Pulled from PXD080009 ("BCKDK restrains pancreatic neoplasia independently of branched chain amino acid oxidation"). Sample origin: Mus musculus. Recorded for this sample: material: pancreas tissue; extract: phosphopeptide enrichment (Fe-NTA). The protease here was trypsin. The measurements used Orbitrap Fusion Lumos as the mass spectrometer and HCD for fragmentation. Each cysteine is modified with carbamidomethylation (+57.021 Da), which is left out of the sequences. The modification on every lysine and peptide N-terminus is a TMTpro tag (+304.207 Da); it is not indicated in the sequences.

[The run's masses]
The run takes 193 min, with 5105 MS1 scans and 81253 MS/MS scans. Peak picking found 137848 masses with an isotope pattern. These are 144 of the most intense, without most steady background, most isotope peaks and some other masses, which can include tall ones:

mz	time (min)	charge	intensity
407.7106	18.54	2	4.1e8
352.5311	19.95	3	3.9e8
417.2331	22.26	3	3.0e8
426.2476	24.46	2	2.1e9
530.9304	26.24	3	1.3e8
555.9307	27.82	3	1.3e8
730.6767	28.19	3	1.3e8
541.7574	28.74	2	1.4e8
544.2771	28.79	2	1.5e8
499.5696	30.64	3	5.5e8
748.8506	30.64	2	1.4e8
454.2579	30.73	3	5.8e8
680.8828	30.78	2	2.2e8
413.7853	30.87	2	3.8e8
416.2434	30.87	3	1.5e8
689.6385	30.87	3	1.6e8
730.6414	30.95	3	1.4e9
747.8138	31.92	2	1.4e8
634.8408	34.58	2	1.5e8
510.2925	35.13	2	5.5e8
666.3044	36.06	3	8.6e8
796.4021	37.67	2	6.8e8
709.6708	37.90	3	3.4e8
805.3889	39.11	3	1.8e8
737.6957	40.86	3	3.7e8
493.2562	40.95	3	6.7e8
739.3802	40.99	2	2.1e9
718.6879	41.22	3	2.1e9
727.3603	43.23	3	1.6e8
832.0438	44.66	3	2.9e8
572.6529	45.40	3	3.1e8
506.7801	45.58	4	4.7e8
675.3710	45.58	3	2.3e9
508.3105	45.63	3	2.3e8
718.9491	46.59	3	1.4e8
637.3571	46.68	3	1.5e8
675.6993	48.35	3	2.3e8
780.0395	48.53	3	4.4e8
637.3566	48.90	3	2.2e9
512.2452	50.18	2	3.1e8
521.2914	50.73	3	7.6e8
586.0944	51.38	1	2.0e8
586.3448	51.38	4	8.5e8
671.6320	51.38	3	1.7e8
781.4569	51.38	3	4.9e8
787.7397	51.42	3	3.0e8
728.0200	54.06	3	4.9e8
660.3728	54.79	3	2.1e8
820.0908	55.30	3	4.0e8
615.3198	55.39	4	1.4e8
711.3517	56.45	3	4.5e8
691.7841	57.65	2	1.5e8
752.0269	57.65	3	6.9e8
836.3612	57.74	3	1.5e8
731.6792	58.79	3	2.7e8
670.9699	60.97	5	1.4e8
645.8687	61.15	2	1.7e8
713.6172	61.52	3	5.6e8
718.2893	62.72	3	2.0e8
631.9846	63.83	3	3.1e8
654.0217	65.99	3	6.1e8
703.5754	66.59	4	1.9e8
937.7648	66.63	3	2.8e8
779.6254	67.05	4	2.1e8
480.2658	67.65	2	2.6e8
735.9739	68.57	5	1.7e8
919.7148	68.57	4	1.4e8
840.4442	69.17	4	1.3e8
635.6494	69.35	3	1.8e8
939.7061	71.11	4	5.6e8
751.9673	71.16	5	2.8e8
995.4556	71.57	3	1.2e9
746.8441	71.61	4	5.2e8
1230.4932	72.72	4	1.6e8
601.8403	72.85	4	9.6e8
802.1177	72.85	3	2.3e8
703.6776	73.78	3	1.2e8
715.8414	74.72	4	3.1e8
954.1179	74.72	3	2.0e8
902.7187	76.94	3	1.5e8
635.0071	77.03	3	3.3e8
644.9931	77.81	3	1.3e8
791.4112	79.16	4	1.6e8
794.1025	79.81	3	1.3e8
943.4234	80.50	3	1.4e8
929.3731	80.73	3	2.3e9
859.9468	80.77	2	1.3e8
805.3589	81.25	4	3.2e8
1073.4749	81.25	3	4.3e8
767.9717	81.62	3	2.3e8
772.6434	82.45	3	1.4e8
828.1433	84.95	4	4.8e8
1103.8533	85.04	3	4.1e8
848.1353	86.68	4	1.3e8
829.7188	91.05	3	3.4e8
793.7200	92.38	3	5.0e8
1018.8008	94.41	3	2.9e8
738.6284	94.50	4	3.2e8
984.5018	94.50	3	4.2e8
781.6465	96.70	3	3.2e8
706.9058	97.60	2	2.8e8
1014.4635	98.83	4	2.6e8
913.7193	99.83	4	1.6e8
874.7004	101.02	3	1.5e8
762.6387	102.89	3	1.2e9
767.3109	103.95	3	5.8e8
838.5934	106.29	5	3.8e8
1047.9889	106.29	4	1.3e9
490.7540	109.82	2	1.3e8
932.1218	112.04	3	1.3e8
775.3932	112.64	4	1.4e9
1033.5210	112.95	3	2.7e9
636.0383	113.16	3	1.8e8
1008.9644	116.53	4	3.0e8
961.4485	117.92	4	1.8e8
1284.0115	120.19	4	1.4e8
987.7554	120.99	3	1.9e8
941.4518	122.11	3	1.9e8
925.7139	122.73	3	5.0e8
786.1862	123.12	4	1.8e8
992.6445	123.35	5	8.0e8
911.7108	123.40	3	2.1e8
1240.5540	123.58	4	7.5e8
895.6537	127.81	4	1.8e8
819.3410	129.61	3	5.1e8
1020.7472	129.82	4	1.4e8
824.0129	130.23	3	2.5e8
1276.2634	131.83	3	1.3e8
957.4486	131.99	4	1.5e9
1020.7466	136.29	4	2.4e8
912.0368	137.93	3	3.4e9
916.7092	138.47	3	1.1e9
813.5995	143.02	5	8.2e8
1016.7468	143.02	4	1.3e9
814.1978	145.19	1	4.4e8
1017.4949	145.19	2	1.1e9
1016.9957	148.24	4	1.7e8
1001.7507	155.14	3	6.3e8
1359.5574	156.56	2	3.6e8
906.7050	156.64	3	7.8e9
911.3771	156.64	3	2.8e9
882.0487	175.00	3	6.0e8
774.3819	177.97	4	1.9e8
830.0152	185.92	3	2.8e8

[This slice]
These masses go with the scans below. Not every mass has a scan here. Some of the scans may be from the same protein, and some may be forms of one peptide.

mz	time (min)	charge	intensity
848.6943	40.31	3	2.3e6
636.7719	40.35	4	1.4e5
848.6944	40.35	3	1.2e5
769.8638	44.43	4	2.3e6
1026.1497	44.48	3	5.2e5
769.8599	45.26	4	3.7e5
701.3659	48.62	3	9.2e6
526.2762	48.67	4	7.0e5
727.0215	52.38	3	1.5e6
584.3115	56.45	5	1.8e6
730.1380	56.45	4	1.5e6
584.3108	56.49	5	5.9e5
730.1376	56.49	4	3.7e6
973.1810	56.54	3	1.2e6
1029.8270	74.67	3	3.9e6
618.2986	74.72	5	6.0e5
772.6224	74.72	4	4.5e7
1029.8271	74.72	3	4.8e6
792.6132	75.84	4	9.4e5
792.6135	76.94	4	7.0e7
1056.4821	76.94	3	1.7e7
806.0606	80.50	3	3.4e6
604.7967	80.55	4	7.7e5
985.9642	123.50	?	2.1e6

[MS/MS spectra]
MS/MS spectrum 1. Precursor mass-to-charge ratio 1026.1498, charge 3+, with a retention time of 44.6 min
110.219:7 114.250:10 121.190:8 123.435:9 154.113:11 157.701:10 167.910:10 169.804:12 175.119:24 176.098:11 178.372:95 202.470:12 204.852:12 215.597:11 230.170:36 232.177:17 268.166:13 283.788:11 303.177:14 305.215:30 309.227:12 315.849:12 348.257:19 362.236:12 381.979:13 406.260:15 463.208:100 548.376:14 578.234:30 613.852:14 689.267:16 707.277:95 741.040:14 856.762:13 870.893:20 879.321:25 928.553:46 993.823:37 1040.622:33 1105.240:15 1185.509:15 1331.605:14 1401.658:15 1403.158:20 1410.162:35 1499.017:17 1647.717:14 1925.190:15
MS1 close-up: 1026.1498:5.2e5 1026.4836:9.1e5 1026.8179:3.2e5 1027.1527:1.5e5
Assignment: TKSDES[Phospho]GEEKNGDEDCQR (strong, 95%); else TKS[Phospho]DESGEEKNGDEDCQR (very weak, 5%)
Same sequence; the site is what is uncertain.
Peak assignments, assuming the first: 175.12: y1 | 303.18: y2 | 305.22: intact tag | 406.26: b1 | 463.21: y3 | 578.23: y4 | 689.27: y5-H2O | 707.28: y5 | 870.89: y12 2+ | 879.32: y7 | 1040.62: b4

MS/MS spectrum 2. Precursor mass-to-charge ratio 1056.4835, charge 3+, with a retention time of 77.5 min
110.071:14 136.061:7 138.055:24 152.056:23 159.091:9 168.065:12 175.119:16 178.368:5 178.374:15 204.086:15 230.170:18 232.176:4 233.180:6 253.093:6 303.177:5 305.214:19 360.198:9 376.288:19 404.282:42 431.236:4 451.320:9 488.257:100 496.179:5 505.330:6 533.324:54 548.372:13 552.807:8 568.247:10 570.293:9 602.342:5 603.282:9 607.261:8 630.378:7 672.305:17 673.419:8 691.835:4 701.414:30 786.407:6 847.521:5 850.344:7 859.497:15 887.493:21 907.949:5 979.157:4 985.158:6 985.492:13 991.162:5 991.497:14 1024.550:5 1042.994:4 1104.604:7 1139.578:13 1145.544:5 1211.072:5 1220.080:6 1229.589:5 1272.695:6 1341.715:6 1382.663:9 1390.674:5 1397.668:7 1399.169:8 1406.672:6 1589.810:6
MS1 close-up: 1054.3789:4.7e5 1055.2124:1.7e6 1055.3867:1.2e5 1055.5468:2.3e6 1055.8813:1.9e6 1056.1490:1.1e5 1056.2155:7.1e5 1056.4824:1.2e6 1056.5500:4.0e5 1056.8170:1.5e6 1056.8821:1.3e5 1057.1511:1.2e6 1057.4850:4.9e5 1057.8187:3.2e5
Assignment: VEPAWHDQDETSS[Phospho]VKS[Phospho]DGAGGAR (weak, 50%); else VEPAWHDQDETS[Phospho]SVKS[Phospho]DGAGGAR (very weak, 30%); else VEPAWHDQDET[Phospho]SSVKS[Phospho]DGAGGAR (very weak, 20%)
Same sequence; the site is what is uncertain.
Peak assignments, assuming the first: 110.07: Imm-H | 159.09: Imm-W | 175.12: y1 | 253.09: internal HD | 303.18: y3 | 305.21: intact tag | 360.20: y4 | 376.29: a1 | 404.28: b1 | 431.24: y5 | 488.26: y6 | 496.18: internal HDQD | 505.33: a2 | 533.32: b2 | 552.81: y9-H3PO4 2+ | 570.29: b7 2+ | 602.34: y10-H3PO4 2+ | 603.28: y7 | 607.26: internal PAWHD | 630.38: b3 | 672.31: y8-H3PO4 | 673.42: a4 | 691.84: b9 2+ | 701.41: b4 | 786.41: internal SS[Phospho]VK | 859.50: a5 | 887.49: b5 | 1024.55: b6 | 1104.60: y9-H3PO4 | 1139.58: b7 | 1382.66: b9

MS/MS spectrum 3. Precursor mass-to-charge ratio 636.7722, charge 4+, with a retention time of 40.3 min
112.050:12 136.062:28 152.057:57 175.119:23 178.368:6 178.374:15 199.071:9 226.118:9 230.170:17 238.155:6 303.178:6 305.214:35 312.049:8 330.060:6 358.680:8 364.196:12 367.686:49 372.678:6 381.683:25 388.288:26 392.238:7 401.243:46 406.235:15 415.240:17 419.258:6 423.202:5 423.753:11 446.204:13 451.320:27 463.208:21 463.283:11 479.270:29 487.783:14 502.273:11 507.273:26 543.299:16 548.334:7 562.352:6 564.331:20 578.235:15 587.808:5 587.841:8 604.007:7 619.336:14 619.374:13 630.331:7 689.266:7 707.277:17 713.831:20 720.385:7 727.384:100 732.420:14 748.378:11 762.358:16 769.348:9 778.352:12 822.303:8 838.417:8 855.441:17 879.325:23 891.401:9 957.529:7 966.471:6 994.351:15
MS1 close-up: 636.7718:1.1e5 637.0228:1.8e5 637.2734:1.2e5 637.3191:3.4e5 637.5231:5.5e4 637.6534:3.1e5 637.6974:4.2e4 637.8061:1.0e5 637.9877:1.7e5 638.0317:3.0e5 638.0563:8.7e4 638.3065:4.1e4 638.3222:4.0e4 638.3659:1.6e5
Compared with scan 1, the neutral mass is about 532.37 Da lighter. Shared peaks include that scan's y1, y2, y3, y4, y5 and y7.
Assignment: SDES[Phospho]GEEKN[Deamidated]GDEDCQR (strong, 90%)
Peak assignments: 175.12: y1 | 303.18: y2 | 305.21: intact tag | 463.21: y3 | 507.27: b2 | 578.24: y4 | 689.27: y5-H2O | 707.28: y5 | 713.83: y9 2+ | 720.39: internal KN[Deamidated]GD | 762.36: b5-H3PO4 | 769.35: y10-H2O 2+ | 778.35: y10 2+ | 822.30: y6 | 879.33: y7 | 891.40: b6-H3PO4 | 994.35: y8

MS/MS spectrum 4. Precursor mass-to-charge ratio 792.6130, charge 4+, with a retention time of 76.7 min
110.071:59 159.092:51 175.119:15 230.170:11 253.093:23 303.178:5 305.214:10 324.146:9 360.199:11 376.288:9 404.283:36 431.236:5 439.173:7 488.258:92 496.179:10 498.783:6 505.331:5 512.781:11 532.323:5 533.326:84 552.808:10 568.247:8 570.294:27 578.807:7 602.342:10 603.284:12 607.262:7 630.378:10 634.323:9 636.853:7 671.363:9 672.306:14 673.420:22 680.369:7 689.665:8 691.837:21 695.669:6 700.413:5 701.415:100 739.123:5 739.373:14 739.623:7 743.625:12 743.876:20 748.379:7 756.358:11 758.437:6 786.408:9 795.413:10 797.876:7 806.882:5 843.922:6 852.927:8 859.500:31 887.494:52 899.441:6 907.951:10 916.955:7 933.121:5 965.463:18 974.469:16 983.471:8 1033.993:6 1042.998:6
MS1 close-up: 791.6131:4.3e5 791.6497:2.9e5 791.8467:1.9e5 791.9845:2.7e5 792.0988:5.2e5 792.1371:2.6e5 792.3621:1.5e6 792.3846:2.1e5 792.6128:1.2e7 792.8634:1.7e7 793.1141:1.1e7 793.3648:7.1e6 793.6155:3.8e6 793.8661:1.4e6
Assignment: VEPAWHDQDETSS[Phospho]VKS[Phospho]DGAGGAR (weak, 55%); else VEPAWHDQDETS[Phospho]SVKS[Phospho]DGAGGAR (very weak, 25%); else VEPAWHDQDET[Phospho]SSVKS[Phospho]DGAGGAR (very weak, 15%)
Same sequence; the site is what is uncertain.
Peak assignments, assuming the first: 110.07: Imm-H | 159.09: Imm-W | 175.12: y1 | 253.09: internal HD | 303.18: y3 | 305.21: intact tag | 324.15: internal WH | 360.20: y4 | 376.29: a1 | 404.28: b1 | 431.24: y5 | 439.17: internal WHD | 488.26: y6 | 496.18: internal HDQD | 505.33: a2 | 512.78: b6 2+ | 533.33: b2 | 552.81: y9-H3PO4 2+ | 570.29: b7 2+ | 602.34: y10-H3PO4 2+ | 603.28: y7 | 607.26: internal PAWHD | 630.38: b3 | 634.32: b8 2+ | 672.31: y8-H3PO4 | 673.42: a4 | 691.84: b9 2+ | 701.42: b4 | 756.36: b10 2+ | 786.41: internal SS[Phospho]VK | 797.88: b11-H2O 2+ | 806.88: b11 2+ | 859.50: a5 | 887.49: b5

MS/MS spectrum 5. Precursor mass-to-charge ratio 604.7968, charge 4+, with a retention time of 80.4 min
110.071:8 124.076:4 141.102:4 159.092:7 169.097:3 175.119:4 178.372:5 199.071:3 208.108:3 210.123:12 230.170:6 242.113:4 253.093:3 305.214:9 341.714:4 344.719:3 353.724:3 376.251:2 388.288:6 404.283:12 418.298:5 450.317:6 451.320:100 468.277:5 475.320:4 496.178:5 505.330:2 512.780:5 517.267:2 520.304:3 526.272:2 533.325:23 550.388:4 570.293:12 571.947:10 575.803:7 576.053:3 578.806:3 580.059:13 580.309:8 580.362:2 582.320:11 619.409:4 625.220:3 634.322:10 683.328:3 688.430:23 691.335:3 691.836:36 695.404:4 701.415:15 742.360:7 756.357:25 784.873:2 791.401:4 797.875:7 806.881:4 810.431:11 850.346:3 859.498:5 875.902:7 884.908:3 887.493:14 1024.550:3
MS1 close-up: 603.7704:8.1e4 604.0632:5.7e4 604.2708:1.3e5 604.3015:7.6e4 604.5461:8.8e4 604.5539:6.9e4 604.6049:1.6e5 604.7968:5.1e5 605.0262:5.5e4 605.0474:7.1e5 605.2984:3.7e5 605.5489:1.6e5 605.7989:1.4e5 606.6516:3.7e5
Assignment: VEPAWHDQDETSS[Phospho]VK (strong, 85%); else VEPAWHDQDETS[Phospho]SVK (very weak, 10%)
Same sequence; the site is what is uncertain.
Peak assignments, assuming the first: 110.07: Imm-H | 141.10: internal PA-CO | 159.09: Imm-W | 169.10: internal PA | 253.09: internal HD | 305.21: intact tag | 353.72: y4-H3PO4 2+ | 404.28: b1 | 451.32: y1 | 496.18: internal HDQD | 505.33: a2 | 512.78: b6 2+ | 533.33: b2 | 550.39: y2 | 570.29: b7 2+ | 619.41: y3-H3PO4 | 634.32: b8 2+ | 683.33: b9-NH3 2+ | 691.84: b9 2+ | 701.42: b4 | 756.36: b10 2+ | 797.88: b11-H2O 2+ | 806.88: b11 2+ | 859.50: a5 | 884.91: b13-H3PO4 2+ | 887.49: b5 | 1024.55: b6

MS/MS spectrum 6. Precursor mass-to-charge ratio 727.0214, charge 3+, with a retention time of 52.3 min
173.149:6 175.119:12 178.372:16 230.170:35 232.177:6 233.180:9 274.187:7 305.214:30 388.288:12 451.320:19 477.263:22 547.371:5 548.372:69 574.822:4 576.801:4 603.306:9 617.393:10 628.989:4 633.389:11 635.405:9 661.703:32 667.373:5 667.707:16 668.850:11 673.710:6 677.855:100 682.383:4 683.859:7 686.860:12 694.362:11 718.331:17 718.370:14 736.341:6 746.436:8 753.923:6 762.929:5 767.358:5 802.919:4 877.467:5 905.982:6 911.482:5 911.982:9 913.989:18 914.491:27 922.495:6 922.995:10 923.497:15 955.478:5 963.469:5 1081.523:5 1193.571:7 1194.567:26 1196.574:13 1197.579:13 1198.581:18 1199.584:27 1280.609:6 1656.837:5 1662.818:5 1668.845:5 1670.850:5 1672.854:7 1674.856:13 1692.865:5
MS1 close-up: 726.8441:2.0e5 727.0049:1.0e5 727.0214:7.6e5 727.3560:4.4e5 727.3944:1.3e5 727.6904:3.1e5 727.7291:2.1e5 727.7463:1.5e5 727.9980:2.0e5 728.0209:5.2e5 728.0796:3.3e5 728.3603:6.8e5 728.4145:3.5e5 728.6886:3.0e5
Assignment: GDGS[Phospho]DSKES[Phospho]PK (strong, 85%); else GDGS[Phospho]DS[Phospho]KESPK (very weak, 10%)
Same sequence; the site is what is uncertain.
Peak assignments, assuming the first: 305.21: intact tag | 451.32: y1 | 477.26: b2 | 548.37: y2 | 603.31: b4-H3PO4 | 617.39: y3-H3PO4 | 633.39: y6-H3PO4 2+ | 682.38: y6 2+ | 683.86: b8-H3PO4 2+ | 694.36: precursor-H3PO4 3+ | 718.33: b5-H3PO4 | 746.44: y4-H3PO4 | 767.36: b9-H3PO4 2+ | 802.92: y9-H3PO4 2+

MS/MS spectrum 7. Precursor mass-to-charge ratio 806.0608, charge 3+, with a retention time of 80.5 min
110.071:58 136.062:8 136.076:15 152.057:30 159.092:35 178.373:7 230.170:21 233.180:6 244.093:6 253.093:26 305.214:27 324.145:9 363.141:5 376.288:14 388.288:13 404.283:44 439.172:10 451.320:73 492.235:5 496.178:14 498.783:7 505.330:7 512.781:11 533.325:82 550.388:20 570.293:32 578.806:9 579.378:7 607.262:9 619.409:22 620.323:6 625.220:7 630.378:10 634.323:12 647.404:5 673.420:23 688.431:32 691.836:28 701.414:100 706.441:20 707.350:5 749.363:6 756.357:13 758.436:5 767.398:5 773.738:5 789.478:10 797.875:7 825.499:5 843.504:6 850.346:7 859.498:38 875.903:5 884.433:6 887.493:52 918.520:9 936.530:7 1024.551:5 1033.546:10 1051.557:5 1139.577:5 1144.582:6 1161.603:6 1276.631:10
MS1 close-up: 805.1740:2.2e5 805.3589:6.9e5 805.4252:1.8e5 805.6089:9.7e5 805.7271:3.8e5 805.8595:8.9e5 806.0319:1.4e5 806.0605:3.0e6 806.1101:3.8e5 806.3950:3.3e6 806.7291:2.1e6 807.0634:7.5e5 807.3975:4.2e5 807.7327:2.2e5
The same neutral mass as scan 5, at another charge and at about the same time. The peaks in common include that scan's b6, b6 2+, b7 2+, b8 2+, b9 2+, b10 2+, y1 and y2.
Assignment: VEPAWHDQDETSS[Phospho]VK (strong, 85%); else VEPAWHDQDETS[Phospho]SVK (very weak, 10%)
Same sequence; the site is what is uncertain.
Peak assignments, assuming the first: 110.07: Imm-H | 159.09: Imm-W | 244.09: internal DQ | 253.09: internal HD | 305.21: intact tag | 324.15: internal WH | 376.29: a1 | 404.28: b1 | 439.17: internal WHD | 451.32: y1 | 492.24: internal PAWH | 496.18: internal HDQD | 505.33: a2 | 512.78: b6 2+ | 533.33: b2 | 550.39: y2 | 570.29: b7 2+ | 607.26: internal PAWHD | 619.41: y3-H3PO4 | 630.38: b3 | 634.32: b8 2+ | 673.42: a4 | 691.84: b9 2+ | 701.41: b4 | 706.44: y4-H3PO4 | 756.36: b10 2+ | 797.88: b11-H2O 2+ | 859.50: a5 | 887.49: b5 | 936.53: y6-H3PO4 | 1024.55: b6 | 1051.56: y7-H3PO4 | 1139.58: b7

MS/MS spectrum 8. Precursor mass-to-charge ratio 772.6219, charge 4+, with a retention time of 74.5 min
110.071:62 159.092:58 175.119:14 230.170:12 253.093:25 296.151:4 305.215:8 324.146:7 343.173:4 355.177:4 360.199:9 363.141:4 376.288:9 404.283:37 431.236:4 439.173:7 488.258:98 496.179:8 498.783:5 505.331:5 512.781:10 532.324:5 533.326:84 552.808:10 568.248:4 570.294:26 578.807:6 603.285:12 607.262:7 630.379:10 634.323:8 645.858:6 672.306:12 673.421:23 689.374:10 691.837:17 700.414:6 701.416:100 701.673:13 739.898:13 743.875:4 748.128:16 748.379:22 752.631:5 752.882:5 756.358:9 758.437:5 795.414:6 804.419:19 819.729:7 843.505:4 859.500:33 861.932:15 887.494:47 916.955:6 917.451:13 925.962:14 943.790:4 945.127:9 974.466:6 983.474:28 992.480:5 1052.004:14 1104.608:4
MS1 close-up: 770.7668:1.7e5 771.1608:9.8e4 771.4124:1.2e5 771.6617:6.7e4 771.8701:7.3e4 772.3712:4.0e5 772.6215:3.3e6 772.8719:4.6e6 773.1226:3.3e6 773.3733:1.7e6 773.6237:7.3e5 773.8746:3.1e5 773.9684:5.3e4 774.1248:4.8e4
Compared with scan 7, the neutral mass is about 671.30 Da heavier. Shared peaks include that scan's b3, b4, b5, b6 2+, b7 2+, b8 2+, b9 2+ and b10 2+.
Assignment: VEPAWHDQDETSSVKS[Phospho]DGAGGAR (very strong, 99%)
Peak assignments: 110.07: Imm-H | 159.09: Imm-W | 175.12: y1 | 253.09: internal HD | 296.15: internal WH-CO | 305.22: intact tag | 324.15: internal WH | 343.17: y4-NH3 | 355.18: internal PAW | 360.20: y4 | 376.29: a1 | 404.28: b1 | 431.24: y5 | 439.17: internal WHD | 488.26: y6 | 496.18: internal HDQD | 505.33: a2 | 512.78: b6 2+ | 533.33: b2 | 552.81: y9-H3PO4 2+ | 570.29: b7 2+ | 603.29: y7 | 607.26: internal PAWHD | 630.38: b3 | 634.32: b8 2+ | 645.86: y11-H3PO4 2+ | 672.31: y8-H3PO4 | 673.42: a4 | 689.37: y12-H3PO4 2+ | 691.84: b9 2+ | 701.42: b4 | 739.90: y13-H3PO4 2+ | 748.13: precursor-H3PO4 4+ | 748.38: precursor-H3PO4 4+ M+1 | 756.36: b10 2+ | 804.42: y14-H3PO4 2+ | 859.50: a5 | 861.93: y15-H3PO4 2+ | 887.49: b5 | 925.96: y16-H3PO4 2+ | 983.47: y17-H3PO4 2+ | 1052.00: y18-H3PO4 2+ | 1104.61: y9-H3PO4

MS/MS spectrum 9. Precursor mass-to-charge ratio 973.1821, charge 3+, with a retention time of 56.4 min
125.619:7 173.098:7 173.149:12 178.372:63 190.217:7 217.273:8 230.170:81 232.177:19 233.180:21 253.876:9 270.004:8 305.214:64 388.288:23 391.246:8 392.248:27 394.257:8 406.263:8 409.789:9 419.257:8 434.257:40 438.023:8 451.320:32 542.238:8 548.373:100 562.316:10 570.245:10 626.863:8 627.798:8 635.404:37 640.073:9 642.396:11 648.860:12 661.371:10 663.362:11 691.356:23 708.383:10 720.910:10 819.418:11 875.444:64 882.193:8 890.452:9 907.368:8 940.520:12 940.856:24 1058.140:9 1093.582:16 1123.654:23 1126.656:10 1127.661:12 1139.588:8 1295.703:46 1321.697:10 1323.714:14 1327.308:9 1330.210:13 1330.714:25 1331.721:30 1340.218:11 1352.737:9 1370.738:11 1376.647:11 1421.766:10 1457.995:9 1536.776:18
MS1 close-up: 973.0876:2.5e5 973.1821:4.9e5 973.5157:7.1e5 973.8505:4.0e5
Assignment: EQEKGDGS[Phospho]DSKESPK (strong, 90%); else EQEKGDGSDS[Phospho]KESPK (very weak, 5%)
Same sequence; the site is what is uncertain.
Peak assignments, assuming the first: 305.21: intact tag | 406.26: a1 | 434.26: b1 | 451.32: y1 | 548.37: y2 | 562.32: b2 | 635.40: y3 | 642.40: y6 2+ | 663.36: a3 | 691.36: b3 | 940.52: precursor-H3PO4 3+ | 940.86: precursor-H3PO4 3+ M+1 | 1123.65: b4 | 1295.70: b6 | 1352.74: b7 | 1421.77: b8-H3PO4 | 1536.78: b9-H3PO4

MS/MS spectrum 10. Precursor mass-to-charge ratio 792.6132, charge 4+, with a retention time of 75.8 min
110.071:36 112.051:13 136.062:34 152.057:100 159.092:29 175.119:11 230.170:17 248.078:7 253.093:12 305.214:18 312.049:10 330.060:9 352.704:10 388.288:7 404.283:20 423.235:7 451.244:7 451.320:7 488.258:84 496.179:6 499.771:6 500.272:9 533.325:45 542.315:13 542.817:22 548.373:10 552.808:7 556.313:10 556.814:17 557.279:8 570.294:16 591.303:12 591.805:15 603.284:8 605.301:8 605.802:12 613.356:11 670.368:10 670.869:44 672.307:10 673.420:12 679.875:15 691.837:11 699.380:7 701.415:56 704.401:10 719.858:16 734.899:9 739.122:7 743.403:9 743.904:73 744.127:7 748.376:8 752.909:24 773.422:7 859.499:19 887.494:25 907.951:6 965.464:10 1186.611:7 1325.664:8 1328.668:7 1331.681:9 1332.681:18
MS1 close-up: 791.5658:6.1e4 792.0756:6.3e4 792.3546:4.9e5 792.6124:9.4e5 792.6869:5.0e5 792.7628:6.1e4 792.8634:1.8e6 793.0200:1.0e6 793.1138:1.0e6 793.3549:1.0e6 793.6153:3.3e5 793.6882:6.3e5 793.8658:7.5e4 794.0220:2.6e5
Assignment: VEPAWHDQDETS[Phospho]SVKS[Phospho]DGAGGAR (weak, 40%); else VEPAWHDQDETSS[Phospho]VKS[Phospho]DGAGGAR (very weak, 30%); else VEPAWHDQDET[Phospho]SSVKS[Phospho]DGAGGAR (very weak, 25%)
Same sequence; the site is what is uncertain.
Peak assignments, assuming the first: 110.07: Imm-H | 159.09: Imm-W | 175.12: y1 | 305.21: intact tag | 404.28: b1 | 488.26: y6 | 496.18: internal HDQD | 533.33: b2 | 552.81: y9-H3PO4 2+ | 570.29: b7 2+ | 603.28: y7 | 672.31: y8-H3PO4 | 673.42: a4 | 691.84: b9 2+ | 699.38: internal VKS[Phospho] | 701.42: b4 | 859.50: a5 | 887.49: b5

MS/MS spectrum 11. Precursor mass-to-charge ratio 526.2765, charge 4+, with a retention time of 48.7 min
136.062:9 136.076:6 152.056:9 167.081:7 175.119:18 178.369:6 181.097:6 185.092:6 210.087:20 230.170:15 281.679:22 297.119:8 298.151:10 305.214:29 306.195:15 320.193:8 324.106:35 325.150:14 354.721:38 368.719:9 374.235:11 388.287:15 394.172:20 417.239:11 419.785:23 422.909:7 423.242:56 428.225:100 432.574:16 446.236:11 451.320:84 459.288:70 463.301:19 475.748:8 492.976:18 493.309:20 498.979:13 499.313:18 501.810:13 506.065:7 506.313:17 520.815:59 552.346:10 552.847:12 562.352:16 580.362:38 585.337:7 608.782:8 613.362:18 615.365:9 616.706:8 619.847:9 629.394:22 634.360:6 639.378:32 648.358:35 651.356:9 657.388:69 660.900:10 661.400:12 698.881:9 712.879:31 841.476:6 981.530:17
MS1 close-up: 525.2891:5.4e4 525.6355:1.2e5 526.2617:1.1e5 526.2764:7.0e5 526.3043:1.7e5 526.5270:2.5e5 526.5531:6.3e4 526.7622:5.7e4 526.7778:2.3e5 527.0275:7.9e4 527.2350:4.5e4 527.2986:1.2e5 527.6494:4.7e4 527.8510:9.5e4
Assignment: TKSDES[Phospho]GEEK (very strong, 99%)
Peak assignments: 281.68: y2-H2O 2+ | 305.21: intact tag | 419.79: b2 2+ | 451.32: y1 | 463.30: b3 2+ | 520.82: b4 2+ | 562.35: y2-H2O | 580.36: y2 | 585.34: b5 2+ | 619.85: b6-H3PO4 2+ | 648.36: b7-H3PO4 2+ | 712.88: b8-H3PO4 2+

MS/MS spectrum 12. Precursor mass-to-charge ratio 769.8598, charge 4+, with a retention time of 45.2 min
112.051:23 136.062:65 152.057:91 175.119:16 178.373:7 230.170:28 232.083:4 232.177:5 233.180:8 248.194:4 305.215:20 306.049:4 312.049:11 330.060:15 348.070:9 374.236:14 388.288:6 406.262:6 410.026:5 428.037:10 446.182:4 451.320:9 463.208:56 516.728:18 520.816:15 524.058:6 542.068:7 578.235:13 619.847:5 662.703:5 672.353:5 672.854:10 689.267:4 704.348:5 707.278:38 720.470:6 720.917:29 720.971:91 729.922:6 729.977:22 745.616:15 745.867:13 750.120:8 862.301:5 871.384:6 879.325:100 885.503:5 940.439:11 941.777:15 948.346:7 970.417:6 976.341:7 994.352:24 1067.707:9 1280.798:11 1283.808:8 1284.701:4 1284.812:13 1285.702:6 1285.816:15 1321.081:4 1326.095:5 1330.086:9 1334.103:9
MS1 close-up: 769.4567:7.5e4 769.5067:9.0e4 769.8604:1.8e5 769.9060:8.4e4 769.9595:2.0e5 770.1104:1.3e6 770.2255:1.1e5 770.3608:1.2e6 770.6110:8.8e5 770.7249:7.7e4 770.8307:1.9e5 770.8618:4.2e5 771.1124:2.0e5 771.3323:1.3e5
Same neutral mass as scan 1, at another charge. Recurring here: scan 1's b1, y1, y3, y4, y5 and y7.
Assignment: TKSDES[Phospho]GEEKNGDEDCQR (strong, 85%)
Peak assignments: 175.12: y1 | 305.22: intact tag | 406.26: b1 | 446.18: y3-NH3 | 463.21: y3 | 520.82: b4 2+ | 578.24: y4 | 619.85: b6-H3PO4 2+ | 689.27: y5-H2O | 707.28: y5 | 862.30: y7-NH3 | 879.33: y7 | 976.34: y8-NH3

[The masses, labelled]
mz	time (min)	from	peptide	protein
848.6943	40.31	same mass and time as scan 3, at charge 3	SDES[Phospho]GEEKN[Deamidated]GDEDCQR	Larp1
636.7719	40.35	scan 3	SDES[Phospho]GEEKN[Deamidated]GDEDCQR	Larp1
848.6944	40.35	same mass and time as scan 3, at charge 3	SDES[Phospho]GEEKN[Deamidated]GDEDCQR	Larp1
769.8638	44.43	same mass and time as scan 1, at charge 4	TKSDES[Phospho]GEEKNGDEDCQR (site uncertain)	Larp1
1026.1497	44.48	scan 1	TKSDES[Phospho]GEEKNGDEDCQR (site uncertain)	Larp1
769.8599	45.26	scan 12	TKSDES[Phospho]GEEKNGDEDCQR	Larp1
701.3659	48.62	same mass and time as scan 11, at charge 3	TKSDES[Phospho]GEEK	Larp1
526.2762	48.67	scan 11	TKSDES[Phospho]GEEK	Larp1
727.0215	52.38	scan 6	GDGS[Phospho]DSKES[Phospho]PK (site uncertain)	Larp1
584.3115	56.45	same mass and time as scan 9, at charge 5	EQEKGDGS[Phospho]DSKESPK (site uncertain)	Larp1
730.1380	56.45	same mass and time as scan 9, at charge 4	EQEKGDGS[Phospho]DSKESPK (site uncertain)	Larp1
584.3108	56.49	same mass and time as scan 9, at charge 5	EQEKGDGS[Phospho]DSKESPK (site uncertain)	Larp1
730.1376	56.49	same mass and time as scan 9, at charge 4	EQEKGDGS[Phospho]DSKESPK (site uncertain)	Larp1
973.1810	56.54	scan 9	EQEKGDGS[Phospho]DSKESPK (site uncertain)	Larp1
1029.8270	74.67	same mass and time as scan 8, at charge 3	VEPAWHDQDETSSVKS[Phospho]DGAGGAR	Larp1
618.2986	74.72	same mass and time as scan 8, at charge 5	VEPAWHDQDETSSVKS[Phospho]DGAGGAR	Larp1
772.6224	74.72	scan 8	VEPAWHDQDETSSVKS[Phospho]DGAGGAR	Larp1
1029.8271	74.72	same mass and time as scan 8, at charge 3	VEPAWHDQDETSSVKS[Phospho]DGAGGAR	Larp1
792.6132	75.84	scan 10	VEPAWHDQDETS[Phospho]SVKS[Phospho]DGAGGAR (site uncertain)	Larp1
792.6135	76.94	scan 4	VEPAWHDQDETSS[Phospho]VKS[Phospho]DGAGGAR (site uncertain)	Larp1
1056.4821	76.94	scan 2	VEPAWHDQDETSS[Phospho]VKS[Phospho]DGAGGAR (site uncertain)	Larp1
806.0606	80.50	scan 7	VEPAWHDQDETSS[Phospho]VK (site uncertain)	Larp1
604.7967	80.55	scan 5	VEPAWHDQDETSS[Phospho]VK (site uncertain)	Larp1
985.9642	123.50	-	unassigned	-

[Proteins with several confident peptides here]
- Scans 1, 2, 3, 4, 5, 6, 7, 8, 9, 10, 11 and 12: 7 peptides of La-related protein 1 (Larp1, Q6ZQ58). These scans cover residues 181-213 and 287-309 of its 1072 residues.